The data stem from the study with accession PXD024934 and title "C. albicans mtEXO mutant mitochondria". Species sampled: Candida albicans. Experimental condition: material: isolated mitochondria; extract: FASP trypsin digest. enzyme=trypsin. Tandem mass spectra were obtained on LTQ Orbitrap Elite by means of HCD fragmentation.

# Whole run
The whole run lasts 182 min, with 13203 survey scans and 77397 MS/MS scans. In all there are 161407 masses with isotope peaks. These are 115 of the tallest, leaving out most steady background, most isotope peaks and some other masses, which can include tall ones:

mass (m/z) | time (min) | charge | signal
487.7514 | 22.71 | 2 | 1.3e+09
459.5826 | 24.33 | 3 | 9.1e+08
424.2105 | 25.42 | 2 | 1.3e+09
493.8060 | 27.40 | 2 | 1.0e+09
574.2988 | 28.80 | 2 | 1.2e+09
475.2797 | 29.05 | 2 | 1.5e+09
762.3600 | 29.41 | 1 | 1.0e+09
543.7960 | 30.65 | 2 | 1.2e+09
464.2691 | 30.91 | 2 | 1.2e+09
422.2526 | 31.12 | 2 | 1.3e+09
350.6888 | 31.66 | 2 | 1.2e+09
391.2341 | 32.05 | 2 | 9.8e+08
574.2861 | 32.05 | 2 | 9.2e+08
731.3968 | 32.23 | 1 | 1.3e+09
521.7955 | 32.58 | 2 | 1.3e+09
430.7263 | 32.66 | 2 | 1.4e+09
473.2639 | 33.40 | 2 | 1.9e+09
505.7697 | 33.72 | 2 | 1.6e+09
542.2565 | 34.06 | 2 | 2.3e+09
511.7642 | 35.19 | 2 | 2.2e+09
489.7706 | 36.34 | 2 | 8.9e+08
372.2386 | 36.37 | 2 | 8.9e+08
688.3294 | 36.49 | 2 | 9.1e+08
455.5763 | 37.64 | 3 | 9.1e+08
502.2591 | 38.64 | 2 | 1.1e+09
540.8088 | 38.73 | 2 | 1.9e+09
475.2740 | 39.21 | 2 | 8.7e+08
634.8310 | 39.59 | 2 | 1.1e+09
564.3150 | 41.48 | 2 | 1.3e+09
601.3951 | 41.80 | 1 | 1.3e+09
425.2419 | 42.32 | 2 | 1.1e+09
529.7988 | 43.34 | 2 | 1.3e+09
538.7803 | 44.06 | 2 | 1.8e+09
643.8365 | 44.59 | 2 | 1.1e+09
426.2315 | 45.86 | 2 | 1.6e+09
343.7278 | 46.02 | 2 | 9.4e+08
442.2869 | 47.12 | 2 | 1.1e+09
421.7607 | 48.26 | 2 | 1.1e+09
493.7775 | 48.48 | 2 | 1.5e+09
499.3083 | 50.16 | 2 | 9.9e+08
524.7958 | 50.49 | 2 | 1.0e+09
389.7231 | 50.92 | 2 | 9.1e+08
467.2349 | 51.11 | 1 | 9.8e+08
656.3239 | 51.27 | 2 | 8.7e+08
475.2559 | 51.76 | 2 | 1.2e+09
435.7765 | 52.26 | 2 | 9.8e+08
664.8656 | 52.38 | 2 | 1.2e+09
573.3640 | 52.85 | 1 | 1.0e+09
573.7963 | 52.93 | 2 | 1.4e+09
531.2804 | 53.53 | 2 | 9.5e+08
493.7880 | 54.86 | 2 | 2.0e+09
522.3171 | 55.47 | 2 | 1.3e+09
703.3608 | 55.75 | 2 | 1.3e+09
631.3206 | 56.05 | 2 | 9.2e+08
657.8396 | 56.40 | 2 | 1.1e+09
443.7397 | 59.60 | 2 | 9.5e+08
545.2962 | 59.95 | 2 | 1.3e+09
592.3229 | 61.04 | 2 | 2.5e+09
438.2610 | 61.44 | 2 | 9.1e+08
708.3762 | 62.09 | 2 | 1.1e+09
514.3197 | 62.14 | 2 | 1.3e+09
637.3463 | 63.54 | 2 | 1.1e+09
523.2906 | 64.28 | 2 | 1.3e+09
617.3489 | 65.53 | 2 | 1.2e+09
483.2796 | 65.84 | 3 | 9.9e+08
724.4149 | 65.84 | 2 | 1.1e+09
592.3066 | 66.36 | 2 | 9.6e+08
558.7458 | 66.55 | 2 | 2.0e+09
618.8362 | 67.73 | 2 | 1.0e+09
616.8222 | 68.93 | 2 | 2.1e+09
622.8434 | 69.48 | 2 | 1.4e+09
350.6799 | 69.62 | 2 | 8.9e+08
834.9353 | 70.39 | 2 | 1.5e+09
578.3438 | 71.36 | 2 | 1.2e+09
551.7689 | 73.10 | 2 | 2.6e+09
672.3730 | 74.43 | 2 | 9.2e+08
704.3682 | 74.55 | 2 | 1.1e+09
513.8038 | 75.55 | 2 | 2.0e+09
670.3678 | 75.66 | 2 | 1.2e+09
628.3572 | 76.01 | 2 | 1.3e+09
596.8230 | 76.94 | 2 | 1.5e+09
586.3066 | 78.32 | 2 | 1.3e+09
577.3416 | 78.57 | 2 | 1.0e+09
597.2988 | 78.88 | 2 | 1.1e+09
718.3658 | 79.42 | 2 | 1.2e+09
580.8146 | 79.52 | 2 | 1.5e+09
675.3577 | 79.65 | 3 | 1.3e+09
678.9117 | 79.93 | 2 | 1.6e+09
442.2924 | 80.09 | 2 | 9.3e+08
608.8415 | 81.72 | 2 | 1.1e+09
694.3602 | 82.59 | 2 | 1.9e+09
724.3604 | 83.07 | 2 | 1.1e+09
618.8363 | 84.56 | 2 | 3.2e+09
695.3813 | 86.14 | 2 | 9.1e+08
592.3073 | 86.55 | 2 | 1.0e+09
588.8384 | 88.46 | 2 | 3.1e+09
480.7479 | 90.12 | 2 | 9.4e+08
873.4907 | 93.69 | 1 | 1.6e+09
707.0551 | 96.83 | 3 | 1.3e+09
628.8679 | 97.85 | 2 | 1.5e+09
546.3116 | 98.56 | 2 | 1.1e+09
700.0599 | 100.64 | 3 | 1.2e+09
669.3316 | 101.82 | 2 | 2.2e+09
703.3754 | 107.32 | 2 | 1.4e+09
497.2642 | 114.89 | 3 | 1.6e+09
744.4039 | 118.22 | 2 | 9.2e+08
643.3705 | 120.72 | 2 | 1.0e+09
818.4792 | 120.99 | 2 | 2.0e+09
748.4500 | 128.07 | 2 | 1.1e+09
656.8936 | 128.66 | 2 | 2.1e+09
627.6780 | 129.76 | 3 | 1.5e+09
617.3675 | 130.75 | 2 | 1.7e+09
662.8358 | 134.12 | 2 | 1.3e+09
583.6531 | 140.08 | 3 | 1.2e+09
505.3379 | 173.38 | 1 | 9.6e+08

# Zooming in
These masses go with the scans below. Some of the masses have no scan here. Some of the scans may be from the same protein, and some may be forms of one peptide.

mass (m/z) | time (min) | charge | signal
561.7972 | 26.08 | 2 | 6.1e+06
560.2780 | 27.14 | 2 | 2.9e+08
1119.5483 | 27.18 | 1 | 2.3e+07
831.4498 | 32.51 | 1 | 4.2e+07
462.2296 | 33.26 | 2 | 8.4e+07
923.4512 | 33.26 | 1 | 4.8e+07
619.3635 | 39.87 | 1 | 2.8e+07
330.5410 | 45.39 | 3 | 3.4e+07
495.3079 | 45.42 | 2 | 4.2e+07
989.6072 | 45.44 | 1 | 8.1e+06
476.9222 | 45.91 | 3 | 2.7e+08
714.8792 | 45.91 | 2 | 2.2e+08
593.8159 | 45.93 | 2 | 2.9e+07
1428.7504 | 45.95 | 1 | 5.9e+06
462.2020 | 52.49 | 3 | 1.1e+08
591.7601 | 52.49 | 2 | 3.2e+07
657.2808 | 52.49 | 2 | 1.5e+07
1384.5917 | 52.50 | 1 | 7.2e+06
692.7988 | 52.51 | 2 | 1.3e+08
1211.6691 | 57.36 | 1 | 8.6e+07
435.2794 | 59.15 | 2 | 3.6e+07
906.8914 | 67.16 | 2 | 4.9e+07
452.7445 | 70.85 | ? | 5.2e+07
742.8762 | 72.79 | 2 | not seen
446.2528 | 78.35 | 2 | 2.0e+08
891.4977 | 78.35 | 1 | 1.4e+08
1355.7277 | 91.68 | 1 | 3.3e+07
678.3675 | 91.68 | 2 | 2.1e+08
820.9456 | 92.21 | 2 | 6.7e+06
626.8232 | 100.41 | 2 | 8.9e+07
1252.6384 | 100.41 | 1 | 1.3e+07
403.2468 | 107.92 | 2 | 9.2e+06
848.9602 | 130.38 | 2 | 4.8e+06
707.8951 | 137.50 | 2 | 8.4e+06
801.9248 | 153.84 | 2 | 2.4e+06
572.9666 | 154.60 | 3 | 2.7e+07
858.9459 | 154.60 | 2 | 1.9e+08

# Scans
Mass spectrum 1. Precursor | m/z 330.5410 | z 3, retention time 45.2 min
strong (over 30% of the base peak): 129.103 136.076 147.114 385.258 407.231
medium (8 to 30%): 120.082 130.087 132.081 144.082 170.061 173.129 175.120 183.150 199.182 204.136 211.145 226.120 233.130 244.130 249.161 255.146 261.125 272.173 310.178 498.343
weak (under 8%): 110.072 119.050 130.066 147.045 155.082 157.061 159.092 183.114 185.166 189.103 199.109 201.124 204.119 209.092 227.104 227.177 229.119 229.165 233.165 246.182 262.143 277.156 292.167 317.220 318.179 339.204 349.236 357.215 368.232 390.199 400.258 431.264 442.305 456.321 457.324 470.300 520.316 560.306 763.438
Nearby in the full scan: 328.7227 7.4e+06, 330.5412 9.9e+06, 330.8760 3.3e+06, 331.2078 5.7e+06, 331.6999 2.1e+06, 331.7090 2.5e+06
Fragment annotation:
ion	m/z
y1-H2O	129.103
y1-NH3	130.087
imm Y	136.076
y1	147.114
a2	199.182
y3^2+	204.119
b2	227.177
y2-H2O	292.167
y2	310.178
IDK internal	357.215
y3	407.231
a4	442.305
b4	470.300
y4	520.316
y6	763.438
Suggested sequence: IIDKIPYK, confident
Source protein: Uncharacterized protein (CAALFM_C202310WA, A0A1D8PGJ9)

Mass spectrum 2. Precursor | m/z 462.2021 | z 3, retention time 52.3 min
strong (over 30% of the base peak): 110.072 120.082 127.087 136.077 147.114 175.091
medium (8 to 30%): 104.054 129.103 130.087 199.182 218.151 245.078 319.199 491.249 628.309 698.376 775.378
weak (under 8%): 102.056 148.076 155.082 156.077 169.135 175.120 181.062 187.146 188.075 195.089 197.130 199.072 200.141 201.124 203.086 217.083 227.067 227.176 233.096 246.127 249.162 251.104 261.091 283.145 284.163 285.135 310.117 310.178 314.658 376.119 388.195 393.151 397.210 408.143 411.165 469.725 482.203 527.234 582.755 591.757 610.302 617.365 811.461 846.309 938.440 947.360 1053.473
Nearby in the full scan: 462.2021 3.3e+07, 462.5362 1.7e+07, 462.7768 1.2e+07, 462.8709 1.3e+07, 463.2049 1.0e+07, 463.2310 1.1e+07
Fragment annotation:
ion	m/z
imm E	102.056
imm M	104.054
imm H	110.072
imm F	120.082
y1-H2O	129.103
y1-NH3	130.087
imm Y	136.077
y1	147.114
a2	175.091
HG internal	195.089
DT-H2O internal	199.072
y2-H2O	200.141
y2-NH3	201.124
b2	203.086
DT internal	217.083
y2	218.151
ED-H2O internal	227.067
ME-CO internal	233.096
ED internal	245.078
y5^2+	246.127
ME internal	261.091
FH internal	285.135
HGD internal	310.117
y6^2+	314.658
y3	319.199
MED internal	376.119
y7^2+	388.195
EDY internal	408.143
HGDT internal	411.165
y8^2+	469.725
y5	491.249
y9^2+	527.234
y10-H2O^2+	582.755
y10^2+	591.757
y6-H2O	610.302
y6	628.309
y7	775.378
y8	938.440
y9	1053.473
Suggested sequence: AMEDYFHGDTAK, confident
Source protein: Uncharacterized protein (CAALFM_C202310WA, A0A1D8PGJ9)

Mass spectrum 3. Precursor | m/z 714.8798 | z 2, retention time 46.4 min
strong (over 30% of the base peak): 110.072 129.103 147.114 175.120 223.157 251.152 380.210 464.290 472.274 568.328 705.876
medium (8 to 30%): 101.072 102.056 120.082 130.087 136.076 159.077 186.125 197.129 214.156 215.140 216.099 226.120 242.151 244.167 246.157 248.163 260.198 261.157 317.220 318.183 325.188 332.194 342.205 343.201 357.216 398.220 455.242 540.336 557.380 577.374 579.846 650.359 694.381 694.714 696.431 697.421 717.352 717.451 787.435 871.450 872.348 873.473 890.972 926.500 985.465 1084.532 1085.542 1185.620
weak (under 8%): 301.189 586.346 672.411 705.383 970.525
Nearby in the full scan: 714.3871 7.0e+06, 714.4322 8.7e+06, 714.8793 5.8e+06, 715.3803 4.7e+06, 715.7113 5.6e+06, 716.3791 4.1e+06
Fragment annotation:
ion	m/z
imm Q	101.072
a1	102.056
y1	175.120
a2	215.140
y2	246.157
a3	343.201
y8^2+	472.274
y5	557.380
y11^2+	650.359
y6	672.411
precursor-H2O^2+	705.876
y7	787.435
b8	985.465
b9	1084.532
Suggested sequence: EIQDRDDLVVAR, confident
Source protein: Uncharacterized protein (CAALFM_C202310WA, A0A1D8PGJ9)

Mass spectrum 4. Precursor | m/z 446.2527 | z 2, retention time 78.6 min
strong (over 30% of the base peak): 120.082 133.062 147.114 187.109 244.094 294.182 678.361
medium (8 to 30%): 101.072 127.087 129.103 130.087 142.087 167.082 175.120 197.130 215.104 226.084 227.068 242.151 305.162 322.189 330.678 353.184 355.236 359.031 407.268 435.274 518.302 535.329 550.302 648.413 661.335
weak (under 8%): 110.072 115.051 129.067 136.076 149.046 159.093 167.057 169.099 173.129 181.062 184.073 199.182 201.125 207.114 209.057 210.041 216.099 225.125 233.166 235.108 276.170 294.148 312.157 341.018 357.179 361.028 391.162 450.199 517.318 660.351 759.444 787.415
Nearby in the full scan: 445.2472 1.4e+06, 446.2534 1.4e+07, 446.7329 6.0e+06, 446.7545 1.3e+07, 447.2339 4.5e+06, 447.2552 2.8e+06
Fragment annotation:
ion	m/z
imm Q	101.072
imm F	120.082
y1-H2O	129.103
y1-NH3	130.087
y1	147.114
a2	216.099
b2-H2O	226.084
b2-NH3	227.068
b2	244.094
y2-H2O	276.170
y2	294.182
LQL internal	355.236
b3	357.179
y3	407.268
y4-H2O	517.318
y4-NH3	518.302
y4	535.329
y5	648.413
y6-NH3	759.444
Suggested sequence: DQLQLFK, confident
Source protein: Uncharacterized protein (CAALFM_C202310WA, A0A1D8PGJ9)

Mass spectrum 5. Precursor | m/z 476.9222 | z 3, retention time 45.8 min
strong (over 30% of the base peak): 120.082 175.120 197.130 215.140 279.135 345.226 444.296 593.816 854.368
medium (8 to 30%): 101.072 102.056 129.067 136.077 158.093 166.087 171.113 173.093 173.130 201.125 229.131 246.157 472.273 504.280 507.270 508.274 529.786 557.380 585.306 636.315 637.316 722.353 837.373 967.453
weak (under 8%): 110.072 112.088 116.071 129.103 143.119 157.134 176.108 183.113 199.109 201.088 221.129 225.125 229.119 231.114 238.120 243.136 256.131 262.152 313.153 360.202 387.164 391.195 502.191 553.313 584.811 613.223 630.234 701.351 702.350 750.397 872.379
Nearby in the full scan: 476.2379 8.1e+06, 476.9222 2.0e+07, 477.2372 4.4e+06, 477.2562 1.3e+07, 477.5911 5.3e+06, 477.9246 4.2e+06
The same neutral mass as scan 3, in a different charge state. Recurring here: scan 3's y1, y2, y5 and y8^2+.
Fragment annotation:
ion	m/z
imm Q	101.072
a1	102.056
imm R-NH3	112.088
VA-CO internal	143.119
y1-NH3	158.093
VA internal	171.113
y1	175.120
DL-CO internal	201.125
a2	215.140
b2-H2O	225.125
DL internal	229.119
y2-NH3	229.131
b2	243.136
y2	246.157
b5-NH3^2+	313.153
y3	345.226
DRD internal	387.164
y4	444.296
y8^2+	472.273
DRDD internal	502.191
y9^2+	529.786
y5	557.380
y10-H2O^2+	584.811
y10-NH3^2+	585.306
y10^2+	593.816
b7-H2O	854.368
b7	872.379
b8-H2O	967.453
Suggested sequence: EIQDRDDLVVAR, confident
Source protein: Uncharacterized protein (CAALFM_C202310WA, A0A1D8PGJ9)

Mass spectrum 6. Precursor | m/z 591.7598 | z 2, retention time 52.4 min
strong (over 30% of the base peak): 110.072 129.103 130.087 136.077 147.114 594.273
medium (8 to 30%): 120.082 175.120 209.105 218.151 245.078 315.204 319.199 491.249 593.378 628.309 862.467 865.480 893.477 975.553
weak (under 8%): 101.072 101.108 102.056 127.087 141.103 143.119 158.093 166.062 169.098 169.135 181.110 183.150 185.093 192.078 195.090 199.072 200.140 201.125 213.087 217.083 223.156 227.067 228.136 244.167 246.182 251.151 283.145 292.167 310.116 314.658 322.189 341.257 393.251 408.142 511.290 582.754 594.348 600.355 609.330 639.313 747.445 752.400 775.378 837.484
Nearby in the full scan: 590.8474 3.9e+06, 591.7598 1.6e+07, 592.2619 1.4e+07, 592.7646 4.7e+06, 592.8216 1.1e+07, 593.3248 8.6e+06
Relative to scan 2, the neutral mass is about 202.08 Da lighter. The two peak together, so the shorter may have broken off the longer in the ion source. Recurring here: scan 2's y1, y2, y3, y5, y6, y6^2+ and y7.
Fragment annotation:
ion	m/z
imm K	101.108
a1	102.056
imm H	110.072
imm F	120.082
y1-H2O	129.103
y1-NH3	130.087
imm Y	136.077
y1	147.114
HG internal	195.090
y2-H2O	200.140
y2-NH3	201.125
a2	217.083
y2	218.151
b2-H2O	227.067
b2	245.078
HGD internal	310.116
y6^2+	314.658
y3	319.199
b3	408.142
y5	491.249
precursor-H2O^2+	582.754
y6	628.309
y7	775.378
Suggested sequence: EDYFHGDTAK, confident
Source protein: Uncharacterized protein (CAALFM_C202310WA, A0A1D8PGJ9)

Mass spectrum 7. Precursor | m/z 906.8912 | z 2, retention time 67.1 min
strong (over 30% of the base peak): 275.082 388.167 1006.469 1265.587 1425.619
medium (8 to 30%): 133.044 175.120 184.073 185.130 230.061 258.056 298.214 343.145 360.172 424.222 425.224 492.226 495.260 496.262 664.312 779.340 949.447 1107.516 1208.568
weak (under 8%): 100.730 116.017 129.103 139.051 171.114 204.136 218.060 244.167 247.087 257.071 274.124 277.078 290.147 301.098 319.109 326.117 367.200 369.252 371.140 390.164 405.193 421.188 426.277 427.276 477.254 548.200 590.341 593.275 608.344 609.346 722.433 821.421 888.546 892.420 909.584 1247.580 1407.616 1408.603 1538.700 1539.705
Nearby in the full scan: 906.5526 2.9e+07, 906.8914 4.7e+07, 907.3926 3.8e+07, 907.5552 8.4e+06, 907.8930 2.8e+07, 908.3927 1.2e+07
Fragment annotation:
ion	m/z
a1	133.044
GL internal	171.114
y1	175.120
C[+57.0215]G internal	218.060
a2	247.087
b2-H2O	257.071
b2-NH3	258.056
IC[+57.0215] internal	274.124
b2	275.082
y2	290.147
C[+57.0215]GT-H2O internal	301.098
C[+57.0215]GT internal	319.109
a3	360.172
b3-NH3	371.140
b3	388.167
y3	421.188
y4	492.226
b4	548.200
y5	593.275
y6	664.312
y7	779.340
y8	892.420
y9	949.447
y10	1006.469
y11	1107.516
y12	1208.568
y13-H2O	1247.580
y13	1265.587
y14-H2O	1407.616
y14-NH3	1408.603
y14	1425.619
y15	1538.700
y15 isotope	1539.705
Suggested sequence: C[+57.0215]NIC[+57.0215]GTTGGLDATAMDR, confident
Source protein: Zinc-ribbon 15 domain-containing protein (CAALFM_C102060WA, A0A1D8PCL9)

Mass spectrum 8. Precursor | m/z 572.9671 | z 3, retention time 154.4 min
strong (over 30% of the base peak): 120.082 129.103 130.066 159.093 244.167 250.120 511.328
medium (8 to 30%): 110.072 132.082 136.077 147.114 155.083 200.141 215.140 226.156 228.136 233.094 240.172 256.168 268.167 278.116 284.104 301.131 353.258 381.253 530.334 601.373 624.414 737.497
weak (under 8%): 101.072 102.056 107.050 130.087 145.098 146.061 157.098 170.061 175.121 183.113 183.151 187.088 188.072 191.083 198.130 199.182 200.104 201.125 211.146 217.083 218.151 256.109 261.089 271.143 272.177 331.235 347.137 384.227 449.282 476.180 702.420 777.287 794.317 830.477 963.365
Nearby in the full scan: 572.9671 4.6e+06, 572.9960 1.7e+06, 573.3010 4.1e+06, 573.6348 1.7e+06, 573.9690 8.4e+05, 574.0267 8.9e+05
Fragment annotation:
ion	m/z
imm E	102.056
y1-H2O	129.103
y1-NH3	130.087
imm Y	136.077
y1	147.114
PG internal	155.083
imm W	159.093
LP-CO internal	183.151
LP internal	211.146
SE internal	217.083
y2-H2O	226.156
y2	244.167
a2	250.120
y5^2+	256.168
b2-NH3	261.089
LPG internal	268.167
b2	278.116
WN internal	301.131
b3-H2O	347.137
ILPG internal	381.253
b4-H2O	476.180
y5	511.328
y6	624.414
y7	737.497
b6-NH3	777.287
b6	794.317
b7-NH3	963.365
Suggested sequence: NYSEWNWILPGIPK, confident
Source protein: Uncharacterized protein (CAALFM_C202310WA, A0A1D8PGJ9)
Likely co-fragmented peptide: GVINIVSGFGATAGAAIAK, 3+, precursor 573.00. Ions: b2 157.098, y2 218.151, y3 331.235, b4 384.227, y6 530.334, y7 601.373, y8 702.420, y10 830.477

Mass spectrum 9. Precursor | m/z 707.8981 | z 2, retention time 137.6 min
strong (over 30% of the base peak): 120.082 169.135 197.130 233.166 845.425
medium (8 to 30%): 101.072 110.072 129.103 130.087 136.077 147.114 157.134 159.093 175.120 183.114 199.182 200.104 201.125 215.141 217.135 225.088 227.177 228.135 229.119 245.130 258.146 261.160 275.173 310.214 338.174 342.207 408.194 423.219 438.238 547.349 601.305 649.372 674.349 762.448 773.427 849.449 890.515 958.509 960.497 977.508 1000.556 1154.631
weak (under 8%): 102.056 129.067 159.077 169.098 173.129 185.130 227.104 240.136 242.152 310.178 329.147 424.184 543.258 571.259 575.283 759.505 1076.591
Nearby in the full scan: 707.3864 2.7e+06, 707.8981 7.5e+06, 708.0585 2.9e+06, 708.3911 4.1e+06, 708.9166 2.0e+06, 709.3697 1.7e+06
Fragment annotation:
ion	m/z
imm Q	101.072
imm F	120.082
y1-H2O	129.103
y1-NH3	130.087
imm Y	136.077
y1	147.114
a2	233.166
y2-NH3	258.146
b2	261.160
y2	275.173
IPV internal	310.214
PFY internal	408.194
y6^2+	423.219
y3	438.238
PFYY internal	571.259
y4	601.305
y6	845.425
y7	958.509
y9	1154.631
Suggested sequence: FIPVLPFYYQK, confident
Source protein: Zinc-ribbon 15 domain-containing protein (CAALFM_C102060WA, A0A1D8PCL9)

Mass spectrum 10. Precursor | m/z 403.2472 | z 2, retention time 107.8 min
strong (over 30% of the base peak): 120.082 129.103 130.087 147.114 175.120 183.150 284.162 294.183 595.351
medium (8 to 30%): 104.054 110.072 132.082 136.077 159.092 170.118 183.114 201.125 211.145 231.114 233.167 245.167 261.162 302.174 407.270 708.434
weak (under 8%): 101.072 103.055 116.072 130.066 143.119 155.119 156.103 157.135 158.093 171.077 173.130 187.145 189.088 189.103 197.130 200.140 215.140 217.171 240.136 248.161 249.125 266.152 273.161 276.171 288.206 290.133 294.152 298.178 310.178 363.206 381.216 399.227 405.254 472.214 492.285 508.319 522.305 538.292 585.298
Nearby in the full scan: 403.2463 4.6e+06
Fragment annotation:
ion	m/z
imm F	120.082
y1-H2O	129.103
y1-NH3	130.087
y1	147.114
ST-H2O internal	171.077
IS-CO internal	173.130
IS-H2O internal	183.114
a2	183.150
TL-CO internal	187.145
ST internal	189.088
TL-H2O internal	197.130
IS internal	201.125
b2	211.145
TL internal	215.140
LF-CO internal	233.167
LF internal	261.162
y2-H2O	276.171
IST-H2O internal	284.162
y2	294.183
b3	298.178
IST internal	302.174
b4-H2O	381.216
b4	399.227
y3	407.270
y4	508.319
y5	595.351
y6	708.434
Suggested sequence: PISTLFK, confident
Source protein: Uncharacterized protein (CAALFM_C202310WA, A0A1D8PGJ9)

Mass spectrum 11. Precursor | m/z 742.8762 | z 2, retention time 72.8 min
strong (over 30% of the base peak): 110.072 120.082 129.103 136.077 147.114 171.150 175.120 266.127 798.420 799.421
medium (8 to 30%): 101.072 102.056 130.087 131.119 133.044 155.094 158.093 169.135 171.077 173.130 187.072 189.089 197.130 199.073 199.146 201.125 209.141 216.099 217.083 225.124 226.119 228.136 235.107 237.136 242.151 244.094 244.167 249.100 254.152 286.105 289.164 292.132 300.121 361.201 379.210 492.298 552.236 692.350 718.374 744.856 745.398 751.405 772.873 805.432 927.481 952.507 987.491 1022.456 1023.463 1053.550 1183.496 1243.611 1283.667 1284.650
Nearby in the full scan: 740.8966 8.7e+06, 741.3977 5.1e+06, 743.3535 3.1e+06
Fragment annotation:
ion	m/z
imm Q	101.072
imm E	102.056
imm F	120.082
y1-H2O	129.103
y1-NH3	130.087
imm Y	136.077
y1	147.114
b2-NH3	225.124
b2	242.151
y6	751.405
y10	1243.611
Suggested sequence: LQSNYQSLEQFK, probable
Source protein: RNA-processing protein (CAALFM_C700780WA, A0A1D8PQP8)

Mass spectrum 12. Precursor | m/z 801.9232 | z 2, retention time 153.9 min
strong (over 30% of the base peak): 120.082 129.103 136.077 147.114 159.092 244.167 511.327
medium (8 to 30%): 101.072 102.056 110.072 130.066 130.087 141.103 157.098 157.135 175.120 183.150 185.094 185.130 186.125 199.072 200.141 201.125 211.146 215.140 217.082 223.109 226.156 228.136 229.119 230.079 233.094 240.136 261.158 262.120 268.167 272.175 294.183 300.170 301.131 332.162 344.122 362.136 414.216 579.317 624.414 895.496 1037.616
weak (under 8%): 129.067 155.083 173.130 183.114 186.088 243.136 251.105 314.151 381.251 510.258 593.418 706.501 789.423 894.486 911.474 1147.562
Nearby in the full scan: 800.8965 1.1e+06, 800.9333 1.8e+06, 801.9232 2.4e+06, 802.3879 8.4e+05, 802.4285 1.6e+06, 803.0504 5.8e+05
Against scan 8, the neutral mass is about 114.05 Da lighter. Shared peaks include that scan's y1, y2, y5 and y6.
Fragment annotation:
ion	m/z
imm E	102.056
y1-H2O	129.103
y1-NH3	130.087
imm Y	136.077
y1	147.114
imm W	159.092
a2	223.109
y2-H2O	226.156
b2-H2O	233.094
y2	244.167
b2	251.105
LPG internal	268.167
b3-H2O	362.136
ILPG internal	381.251
NWI internal	414.216
y5	511.327
y6	624.414
y9	1037.616
Suggested sequence: YSEWNWILPGIPK, confident
Source protein: Uncharacterized protein (CAALFM_C202310WA, A0A1D8PGJ9)

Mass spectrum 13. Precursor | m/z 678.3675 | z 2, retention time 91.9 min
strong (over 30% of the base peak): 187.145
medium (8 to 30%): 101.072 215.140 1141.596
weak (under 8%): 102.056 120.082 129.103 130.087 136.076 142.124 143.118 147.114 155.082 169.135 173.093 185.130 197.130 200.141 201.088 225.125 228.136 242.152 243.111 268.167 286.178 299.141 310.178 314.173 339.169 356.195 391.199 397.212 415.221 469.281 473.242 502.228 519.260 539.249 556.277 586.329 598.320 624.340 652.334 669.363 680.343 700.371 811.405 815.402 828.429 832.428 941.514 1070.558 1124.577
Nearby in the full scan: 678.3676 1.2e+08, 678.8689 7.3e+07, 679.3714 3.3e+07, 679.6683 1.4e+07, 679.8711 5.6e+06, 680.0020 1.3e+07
Fragment annotation:
ion	m/z
imm Q	101.072
imm E	102.056
y1-H2O	129.103
y1-NH3	130.087
imm Y	136.076
y1	147.114
AE-CO internal	173.093
IA internal	185.130
a2	187.145
b2-H2O	197.130
NL-CO internal	200.141
AE internal	201.088
b2	215.140
NL internal	228.136
LQ internal	242.152
QN internal	243.111
b3-H2O	268.167
b3	286.178
y2	310.178
IAE internal	314.173
LQN internal	356.195
NLY internal	391.199
b4-H2O	397.212
b4	415.221
LQNL internal	469.281
y3	473.242
QNLY internal	519.260
y4	586.329
precursor-H2O^2+	669.363
y5	700.371
y6-NH3	811.405
y6	828.429
y7	941.514
y8	1070.558
y9-NH3	1124.577
y9	1141.596
Suggested sequence: TIAELQNLYYK, confident
Source protein: Uncharacterized protein (CAALFM_C202310WA, A0A1D8PGJ9)

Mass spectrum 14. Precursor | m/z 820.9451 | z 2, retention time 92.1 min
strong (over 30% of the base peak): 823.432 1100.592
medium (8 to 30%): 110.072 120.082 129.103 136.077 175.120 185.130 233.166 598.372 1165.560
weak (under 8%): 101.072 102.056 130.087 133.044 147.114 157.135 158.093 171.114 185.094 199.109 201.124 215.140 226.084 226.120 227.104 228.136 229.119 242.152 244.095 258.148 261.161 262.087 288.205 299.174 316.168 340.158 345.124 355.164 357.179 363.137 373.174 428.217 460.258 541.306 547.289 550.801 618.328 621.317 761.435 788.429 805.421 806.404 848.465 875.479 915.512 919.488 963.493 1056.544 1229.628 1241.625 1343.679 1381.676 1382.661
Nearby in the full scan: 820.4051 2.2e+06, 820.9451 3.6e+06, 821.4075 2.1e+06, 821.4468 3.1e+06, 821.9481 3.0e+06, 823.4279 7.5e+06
Fragment annotation:
ion	m/z
imm Q	101.072
imm E	102.056
imm Y	136.077
a2	157.135
y1-NH3	158.093
y1	175.120
b2	185.130
y2	288.205
ALN internal	299.174
EPQ internal	355.164
LNE internal	357.179
ALNE internal	428.217
b5	541.306
y9^2+	550.801
y5	598.372
y6	761.435
y7	875.479
y9	1100.592
y10	1229.628
y11	1343.679
Suggested sequence: LALNEPQNYPNVLR, confident
Source protein: RNA-processing protein (CAALFM_C700780WA, A0A1D8PQP8)
Likely co-fragmented peptide: FISYDEVIQSGANAK, 2+, precursor 821.42. Ions: y1 147.114, b2 261.161, y5 460.258, y6 547.289, y8 788.429, y13 1381.676

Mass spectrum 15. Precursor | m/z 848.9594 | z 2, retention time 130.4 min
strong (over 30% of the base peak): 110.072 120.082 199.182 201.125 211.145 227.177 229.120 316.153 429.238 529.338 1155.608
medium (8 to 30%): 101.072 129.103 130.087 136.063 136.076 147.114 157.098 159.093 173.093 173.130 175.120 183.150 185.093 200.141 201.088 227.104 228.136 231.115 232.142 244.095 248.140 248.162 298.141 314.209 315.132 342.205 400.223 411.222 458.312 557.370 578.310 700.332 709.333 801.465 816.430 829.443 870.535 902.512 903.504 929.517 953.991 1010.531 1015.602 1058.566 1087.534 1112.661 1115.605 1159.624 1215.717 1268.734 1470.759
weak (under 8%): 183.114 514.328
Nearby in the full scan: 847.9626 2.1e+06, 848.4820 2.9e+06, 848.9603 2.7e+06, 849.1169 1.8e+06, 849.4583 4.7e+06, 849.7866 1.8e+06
Fragment annotation:
ion	m/z
y1	175.120
a2	199.182
b2	227.177
y2	232.142
LSD-H2O internal	298.141
b3	314.209
LSD internal	316.153
DLI internal	342.205
b4-H2O	411.222
b4	429.238
y4	458.312
y10^2+	578.310
y7	816.430
y8	929.517
y9	1058.566
y10	1155.608
y13	1470.759
Suggested sequence: LLSDLPELNEDLIGR, probable
Source protein: RNA-processing protein (CAALFM_C700780WA, A0A1D8PQP8)

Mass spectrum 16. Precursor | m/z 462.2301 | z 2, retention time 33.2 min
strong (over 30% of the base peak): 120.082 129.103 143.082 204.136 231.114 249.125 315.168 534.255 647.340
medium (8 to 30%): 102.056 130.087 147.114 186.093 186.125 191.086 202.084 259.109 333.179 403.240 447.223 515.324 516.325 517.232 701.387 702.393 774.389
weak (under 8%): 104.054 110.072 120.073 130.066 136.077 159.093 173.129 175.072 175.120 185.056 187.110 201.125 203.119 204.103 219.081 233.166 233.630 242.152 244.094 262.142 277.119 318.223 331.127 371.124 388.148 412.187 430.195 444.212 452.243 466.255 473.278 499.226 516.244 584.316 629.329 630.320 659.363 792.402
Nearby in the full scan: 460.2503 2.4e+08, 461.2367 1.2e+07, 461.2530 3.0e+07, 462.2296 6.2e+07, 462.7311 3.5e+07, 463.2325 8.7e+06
Fragment annotation:
ion	m/z
a1	102.056
imm F	120.082
y1-H2O	129.103
y1-NH3	130.087
y1	147.114
LS-CO internal	173.129
y2-H2O	186.125
y2-NH3	187.110
LS internal	201.125
SN internal	202.084
y2	204.136
NE internal	244.094
a2	249.125
b2-H2O	259.109
b2	277.119
y3-H2O	315.168
SNE internal	331.127
y3	333.179
SNEG internal	388.148
y4-NH3	430.195
LSNE internal	444.212
y4	447.223
y5-H2O	516.244
y5-NH3	517.232
y5	534.255
y6-H2O	629.329
y6	647.340
Suggested sequence: EFLSNEGK, confident
Source protein: Uncharacterized protein (CAALFM_C202310WA, A0A1D8PGJ9)

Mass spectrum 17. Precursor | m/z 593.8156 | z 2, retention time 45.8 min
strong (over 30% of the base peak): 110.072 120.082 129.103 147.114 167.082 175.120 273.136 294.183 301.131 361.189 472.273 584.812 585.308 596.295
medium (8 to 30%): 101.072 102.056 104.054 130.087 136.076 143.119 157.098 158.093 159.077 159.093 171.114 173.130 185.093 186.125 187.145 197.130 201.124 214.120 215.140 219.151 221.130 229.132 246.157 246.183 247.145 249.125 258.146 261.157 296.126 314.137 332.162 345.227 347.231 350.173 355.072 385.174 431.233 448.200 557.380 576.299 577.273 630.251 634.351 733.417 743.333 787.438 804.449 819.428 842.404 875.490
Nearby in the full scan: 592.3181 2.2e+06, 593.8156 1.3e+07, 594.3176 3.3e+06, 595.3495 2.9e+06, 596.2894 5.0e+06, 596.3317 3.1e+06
Compared with scan 5, this peptide measures about 242.13 Da lighter. The two peak together, so the shorter may have broken off the longer in the ion source. Shared peaks include that scan's y1, y2, y3, y5 and y8^2+. Moved by the same mass: scan 5's b7 to 630.251 (b5 here).
Fragment annotation:
ion	m/z
a1	101.072
y1-NH3	158.093
y1	175.120
y2-NH3	229.132
y2	246.157
y3	345.227
y8^2+	472.273
y5	557.380
precursor-H2O^2+	584.812
precursor-NH3^2+	585.308
b5	630.251
b6	743.333
y7	787.438
b7	842.404
Suggested sequence: QDRDDLVVAR, confident
Source protein: Uncharacterized protein (CAALFM_C202310WA, A0A1D8PGJ9)

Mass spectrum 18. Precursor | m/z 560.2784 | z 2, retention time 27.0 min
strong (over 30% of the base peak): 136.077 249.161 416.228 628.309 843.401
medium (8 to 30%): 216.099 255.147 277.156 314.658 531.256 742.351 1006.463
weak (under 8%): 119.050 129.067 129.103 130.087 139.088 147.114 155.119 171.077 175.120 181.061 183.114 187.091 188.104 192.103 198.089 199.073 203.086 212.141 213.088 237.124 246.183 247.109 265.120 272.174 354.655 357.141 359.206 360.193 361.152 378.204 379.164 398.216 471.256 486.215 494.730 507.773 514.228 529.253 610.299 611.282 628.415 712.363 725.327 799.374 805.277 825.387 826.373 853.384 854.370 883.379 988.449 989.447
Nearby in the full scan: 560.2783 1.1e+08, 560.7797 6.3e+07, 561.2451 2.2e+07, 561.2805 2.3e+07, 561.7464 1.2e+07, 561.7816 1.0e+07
Fragment annotation:
ion	m/z
imm Y	136.077
y1	175.120
TN-CO internal	188.104
TN-H2O internal	198.089
PD internal	213.088
TN internal	216.099
YT-CO internal	237.124
YT-H2O internal	247.109
a2	249.161
y2-NH3	255.147
YT internal	265.120
y2	272.174
b2	277.156
y6^2+	314.658
PDGS internal	357.141
y3	359.206
b3-H2O	360.193
YTN-H2O internal	361.152
b3	378.204
YTN internal	379.164
y4-H2O	398.216
y4	416.228
y9-H2O^2+	494.730
y5-NH3	514.228
y5	531.256
y6-H2O	610.299
y6-NH3	611.282
y6	628.309
y7-NH3	725.327
y7	742.351
y8-H2O	825.387
y8-NH3	826.373
y8	843.401
y9-H2O	988.449
y9-NH3	989.447
y9	1006.463
Suggested sequence: IYTNPDGSPR, confident
Source protein: Uncharacterized protein (CAALFM_C202310WA, A0A1D8PGJ9)

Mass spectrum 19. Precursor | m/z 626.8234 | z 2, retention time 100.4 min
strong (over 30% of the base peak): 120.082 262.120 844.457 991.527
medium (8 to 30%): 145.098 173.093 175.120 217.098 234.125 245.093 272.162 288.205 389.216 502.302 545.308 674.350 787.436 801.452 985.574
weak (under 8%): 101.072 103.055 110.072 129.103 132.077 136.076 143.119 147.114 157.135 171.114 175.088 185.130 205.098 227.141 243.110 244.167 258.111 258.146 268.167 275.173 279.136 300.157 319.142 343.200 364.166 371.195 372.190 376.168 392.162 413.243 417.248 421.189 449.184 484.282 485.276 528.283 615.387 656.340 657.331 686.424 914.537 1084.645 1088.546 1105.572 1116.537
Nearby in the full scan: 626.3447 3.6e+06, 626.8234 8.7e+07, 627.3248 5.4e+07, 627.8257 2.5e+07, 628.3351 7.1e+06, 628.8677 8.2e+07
Fragment annotation:
ion	m/z
imm Q	101.072
imm F	120.082
GL-CO internal	143.119
GL internal	171.114
y1	175.120
FG internal	205.098
a2	234.125
b2-NH3	245.093
EQ internal	258.111
b2	262.120
y2	288.205
GLE internal	300.157
NFG internal	319.142
LEQ internal	371.195
b3-NH3	392.162
y3	417.248
b4-NH3	449.184
y4-NH3	528.283
y4	545.308
y5-H2O	656.340
y5-NH3	657.331
y5	674.350
y6	787.436
y7	844.457
y8	991.527
y9-NH3	1088.546
y9	1105.572
Suggested sequence: FNFGLEQEIR, confident
Source protein: Uncharacterized protein (CAALFM_C202310WA, A0A1D8PGJ9)

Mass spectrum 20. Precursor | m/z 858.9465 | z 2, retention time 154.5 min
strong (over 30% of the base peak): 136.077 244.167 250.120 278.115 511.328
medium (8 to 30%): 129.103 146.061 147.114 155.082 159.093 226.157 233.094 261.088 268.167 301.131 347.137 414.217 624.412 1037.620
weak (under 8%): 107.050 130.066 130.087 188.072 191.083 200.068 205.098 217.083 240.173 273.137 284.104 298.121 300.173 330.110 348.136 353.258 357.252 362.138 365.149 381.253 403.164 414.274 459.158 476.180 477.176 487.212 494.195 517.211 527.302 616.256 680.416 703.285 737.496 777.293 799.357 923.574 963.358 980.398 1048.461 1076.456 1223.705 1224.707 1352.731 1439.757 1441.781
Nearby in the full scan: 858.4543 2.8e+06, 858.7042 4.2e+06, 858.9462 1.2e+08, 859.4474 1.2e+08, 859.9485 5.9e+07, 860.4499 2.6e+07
Same neutral mass as scan 8, in a different charge state and at about the same time. Recurring here: scan 8's b2, y1, y2, y5, y6 and y7.
Fragment annotation:
ion	m/z
y1-H2O	129.103
y1-NH3	130.087
imm Y	136.077
y1	147.114
PG internal	155.082
imm W	159.093
SE internal	217.083
y2-H2O	226.157
y2	244.167
a2	250.120
b2-NH3	261.088
LPG internal	268.167
WN-CO internal	273.137
b2	278.115
WI internal	300.173
WN internal	301.131
b3-H2O	347.137
y3	357.252
b3	365.149
ILPG internal	381.253
SEW internal	403.164
NWI internal	414.217
y4	414.274
b4-H2O	476.180
WNW internal	487.212
b4	494.195
y5	511.328
SEWN internal	517.211
NWIL internal	527.302
EWNW internal	616.256
y6	624.412
y7	737.496
b6-NH3	777.293
y8	923.574
b7	980.398
y9	1037.620
b8-NH3	1076.456
y10	1223.705
y10 isotope	1224.707
Suggested sequence: NYSEWNWILPGIPK, confident
Source protein: Uncharacterized protein (CAALFM_C202310WA, A0A1D8PGJ9)

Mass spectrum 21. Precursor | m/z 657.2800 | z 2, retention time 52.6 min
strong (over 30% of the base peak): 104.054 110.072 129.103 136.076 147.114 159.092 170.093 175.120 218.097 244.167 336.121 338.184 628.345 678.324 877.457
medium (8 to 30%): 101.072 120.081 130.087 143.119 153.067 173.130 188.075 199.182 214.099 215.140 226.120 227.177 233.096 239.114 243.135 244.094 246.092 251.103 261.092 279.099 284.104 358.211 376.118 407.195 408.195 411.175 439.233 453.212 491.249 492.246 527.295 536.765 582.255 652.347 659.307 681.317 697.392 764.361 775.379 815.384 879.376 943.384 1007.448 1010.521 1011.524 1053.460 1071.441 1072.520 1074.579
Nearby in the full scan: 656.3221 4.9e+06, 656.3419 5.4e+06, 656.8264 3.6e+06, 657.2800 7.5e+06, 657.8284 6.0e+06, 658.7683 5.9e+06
Compared with scan 2, this peptide measures about 71.04 Da lighter. The two peak together, so the shorter may have broken off the longer in the ion source. The peaks in common include that scan's y1, y5, y7 and y9.
Fragment annotation:
ion	m/z
imm M	104.054
imm H	110.072
imm F	120.081
y1-H2O	129.103
y1-NH3	130.087
imm Y	136.076
y1	147.114
a2	233.096
b2	261.092
b3	376.118
y5	491.249
y7	775.379
y9	1053.460
Suggested sequence: MEDYFHGDTAK, possible
Source protein: Uncharacterized protein (CAALFM_C202310WA, A0A1D8PGJ9), if the peptide is right

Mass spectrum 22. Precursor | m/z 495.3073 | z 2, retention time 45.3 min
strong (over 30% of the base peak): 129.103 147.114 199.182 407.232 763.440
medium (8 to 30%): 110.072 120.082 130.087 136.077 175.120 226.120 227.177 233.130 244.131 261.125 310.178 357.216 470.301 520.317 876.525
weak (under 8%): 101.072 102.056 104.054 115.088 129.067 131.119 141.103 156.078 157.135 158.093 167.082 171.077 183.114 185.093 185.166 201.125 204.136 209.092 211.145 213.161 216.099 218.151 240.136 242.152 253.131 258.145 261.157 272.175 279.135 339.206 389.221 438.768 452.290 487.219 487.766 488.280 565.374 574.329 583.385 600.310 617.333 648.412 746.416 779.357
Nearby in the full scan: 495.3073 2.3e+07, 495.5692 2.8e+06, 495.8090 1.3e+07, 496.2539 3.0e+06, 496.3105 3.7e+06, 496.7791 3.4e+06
Same neutral mass as scan 1, at another charge and at about the same time. Shared peaks include scan 1's b2, b4, y1, y2, y3, y4 and y6.
Fragment annotation:
ion	m/z
y1-H2O	129.103
y1-NH3	130.087
imm Y	136.077
y1	147.114
a2	199.182
IP internal	211.145
b2	227.177
PY-CO internal	233.130
DK internal	244.131
PY internal	261.125
y2	310.178
IDK internal	357.216
y3-H2O	389.221
y3	407.232
y7^2+	438.768
b4-H2O	452.290
b4	470.301
y4	520.317
b5-H2O	565.374
b5	583.385
y5	648.412
y6-NH3	746.416
y6	763.440
y7	876.525
Suggested sequence: IIDKIPYK, confident
Source protein: Uncharacterized protein (CAALFM_C202310WA, A0A1D8PGJ9)

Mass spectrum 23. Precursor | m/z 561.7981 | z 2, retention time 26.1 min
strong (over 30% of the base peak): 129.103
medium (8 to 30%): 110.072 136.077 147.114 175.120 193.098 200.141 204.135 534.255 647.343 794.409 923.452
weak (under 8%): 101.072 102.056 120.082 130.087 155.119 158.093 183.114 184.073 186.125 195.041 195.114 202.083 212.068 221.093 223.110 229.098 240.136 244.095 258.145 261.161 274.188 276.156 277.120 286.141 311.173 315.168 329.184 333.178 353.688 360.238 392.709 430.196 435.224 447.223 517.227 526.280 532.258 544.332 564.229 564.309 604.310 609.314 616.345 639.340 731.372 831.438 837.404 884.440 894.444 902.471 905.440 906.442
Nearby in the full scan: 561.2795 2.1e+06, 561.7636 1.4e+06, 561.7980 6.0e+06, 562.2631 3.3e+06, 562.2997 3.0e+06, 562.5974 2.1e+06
Against scan 16, the neutral mass is about 199.14 Da heavier. The peaks in common include scan 16's y1, y2, y3, y4, y5 and y6.
Fragment annotation:
ion	m/z
imm E	102.056
imm F	120.082
y1-H2O	129.103
y1-NH3	130.087
y1	147.114
b2-NH3	183.114
y2-H2O	186.125
b2	200.141
y2	204.135
b3-H2O	311.173
y3-H2O	315.168
b3	329.184
y3	333.178
y4-NH3	430.196
y4	447.223
y5-NH3	517.227
y9^2+	526.280
y5	534.255
y6	647.343
y7	794.409
y8-H2O	905.440
y8-H2O isotope	906.442
y8	923.452
Suggested sequence: AKEFLSNEGK, confident
Source protein: Uncharacterized protein (CAALFM_C202310WA, A0A1D8PGJ9)

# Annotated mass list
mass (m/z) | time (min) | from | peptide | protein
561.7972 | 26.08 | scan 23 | AKEFLSNEGK | Uncharacterized protein (A0A1D8PGJ9)
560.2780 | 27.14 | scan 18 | IYTNPDGSPR | Uncharacterized protein (A0A1D8PGJ9)
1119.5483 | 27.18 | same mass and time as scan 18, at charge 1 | IYTNPDGSPR | Uncharacterized protein (A0A1D8PGJ9)
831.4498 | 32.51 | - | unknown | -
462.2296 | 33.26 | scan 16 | EFLSNEGK | Uncharacterized protein (A0A1D8PGJ9)
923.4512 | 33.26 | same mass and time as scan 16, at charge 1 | EFLSNEGK | Uncharacterized protein (A0A1D8PGJ9)
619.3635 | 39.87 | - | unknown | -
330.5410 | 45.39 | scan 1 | IIDKIPYK | Uncharacterized protein (A0A1D8PGJ9)
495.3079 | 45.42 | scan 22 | IIDKIPYK | Uncharacterized protein (A0A1D8PGJ9)
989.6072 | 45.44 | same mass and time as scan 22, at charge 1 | IIDKIPYK | Uncharacterized protein (A0A1D8PGJ9)
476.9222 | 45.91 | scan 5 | EIQDRDDLVVAR | Uncharacterized protein (A0A1D8PGJ9)
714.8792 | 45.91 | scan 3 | EIQDRDDLVVAR | Uncharacterized protein (A0A1D8PGJ9)
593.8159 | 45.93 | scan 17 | QDRDDLVVAR | Uncharacterized protein (A0A1D8PGJ9)
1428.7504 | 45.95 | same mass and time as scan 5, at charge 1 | EIQDRDDLVVAR | Uncharacterized protein (A0A1D8PGJ9)
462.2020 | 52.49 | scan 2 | AMEDYFHGDTAK | Uncharacterized protein (A0A1D8PGJ9)
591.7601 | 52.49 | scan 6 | EDYFHGDTAK | Uncharacterized protein (A0A1D8PGJ9)
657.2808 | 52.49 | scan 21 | MEDYFHGDTAK (uncertain) | Uncharacterized protein (A0A1D8PGJ9), if the peptide is right
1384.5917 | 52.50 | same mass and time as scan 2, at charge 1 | AMEDYFHGDTAK | Uncharacterized protein (A0A1D8PGJ9)
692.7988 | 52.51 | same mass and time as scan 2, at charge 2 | AMEDYFHGDTAK | Uncharacterized protein (A0A1D8PGJ9)
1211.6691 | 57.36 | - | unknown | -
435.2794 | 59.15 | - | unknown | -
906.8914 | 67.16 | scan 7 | C[+57.0215]NIC[+57.0215]GTTGGLDATAMDR | Zinc-ribbon 15 domain-containing protein (A0A1D8PCL9)
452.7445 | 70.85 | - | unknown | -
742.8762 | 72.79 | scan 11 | LQSNYQSLEQFK | RNA-processing protein (A0A1D8PQP8)
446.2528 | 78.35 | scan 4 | DQLQLFK | Uncharacterized protein (A0A1D8PGJ9)
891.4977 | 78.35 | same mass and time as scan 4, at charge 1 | DQLQLFK | Uncharacterized protein (A0A1D8PGJ9)
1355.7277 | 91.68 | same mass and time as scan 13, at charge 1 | TIAELQNLYYK | Uncharacterized protein (A0A1D8PGJ9)
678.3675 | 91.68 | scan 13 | TIAELQNLYYK | Uncharacterized protein (A0A1D8PGJ9)
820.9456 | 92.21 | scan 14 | LALNEPQNYPNVLR | RNA-processing protein (A0A1D8PQP8)
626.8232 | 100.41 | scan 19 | FNFGLEQEIR | Uncharacterized protein (A0A1D8PGJ9)
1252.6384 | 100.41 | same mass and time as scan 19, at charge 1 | FNFGLEQEIR | Uncharacterized protein (A0A1D8PGJ9)
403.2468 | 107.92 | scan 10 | PISTLFK | Uncharacterized protein (A0A1D8PGJ9)
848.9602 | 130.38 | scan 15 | LLSDLPELNEDLIGR | RNA-processing protein (A0A1D8PQP8)
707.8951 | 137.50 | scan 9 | FIPVLPFYYQK | Zinc-ribbon 15 domain-containing protein (A0A1D8PCL9)
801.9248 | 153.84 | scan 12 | YSEWNWILPGIPK | Uncharacterized protein (A0A1D8PGJ9)
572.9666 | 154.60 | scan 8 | NYSEWNWILPGIPK | Uncharacterized protein (A0A1D8PGJ9)
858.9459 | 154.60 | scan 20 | NYSEWNWILPGIPK | Uncharacterized protein (A0A1D8PGJ9)

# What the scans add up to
- Scans 1, 2, 3, 4, 5, 6, 8, 10, 12, 13, 16, 17, 18, 19, 20, 22 and 23: 14 peptides of Uncharacterized protein (CAALFM_C202310WA, A0A1D8PGJ9). These scans cover residues 8-14, 20-29, 41-50, 59-69, 71-91, 110-117, 181-202 and 206-217 of its 248 residues. Scan 21 may belong here too.
- Scans 7 and 9: 2 peptides of Zinc-ribbon 15 domain-containing protein (CAALFM_C102060WA, A0A1D8PCL9). These scans cover residues 48-58 and 62-78 of its 88 residues.
- Scans 11, 14 and 15: 3 peptides of RNA-processing protein (CAALFM_C700780WA, A0A1D8PQP8). These scans cover residues 22-35, 274-285 and 691-705 of its 764 residues.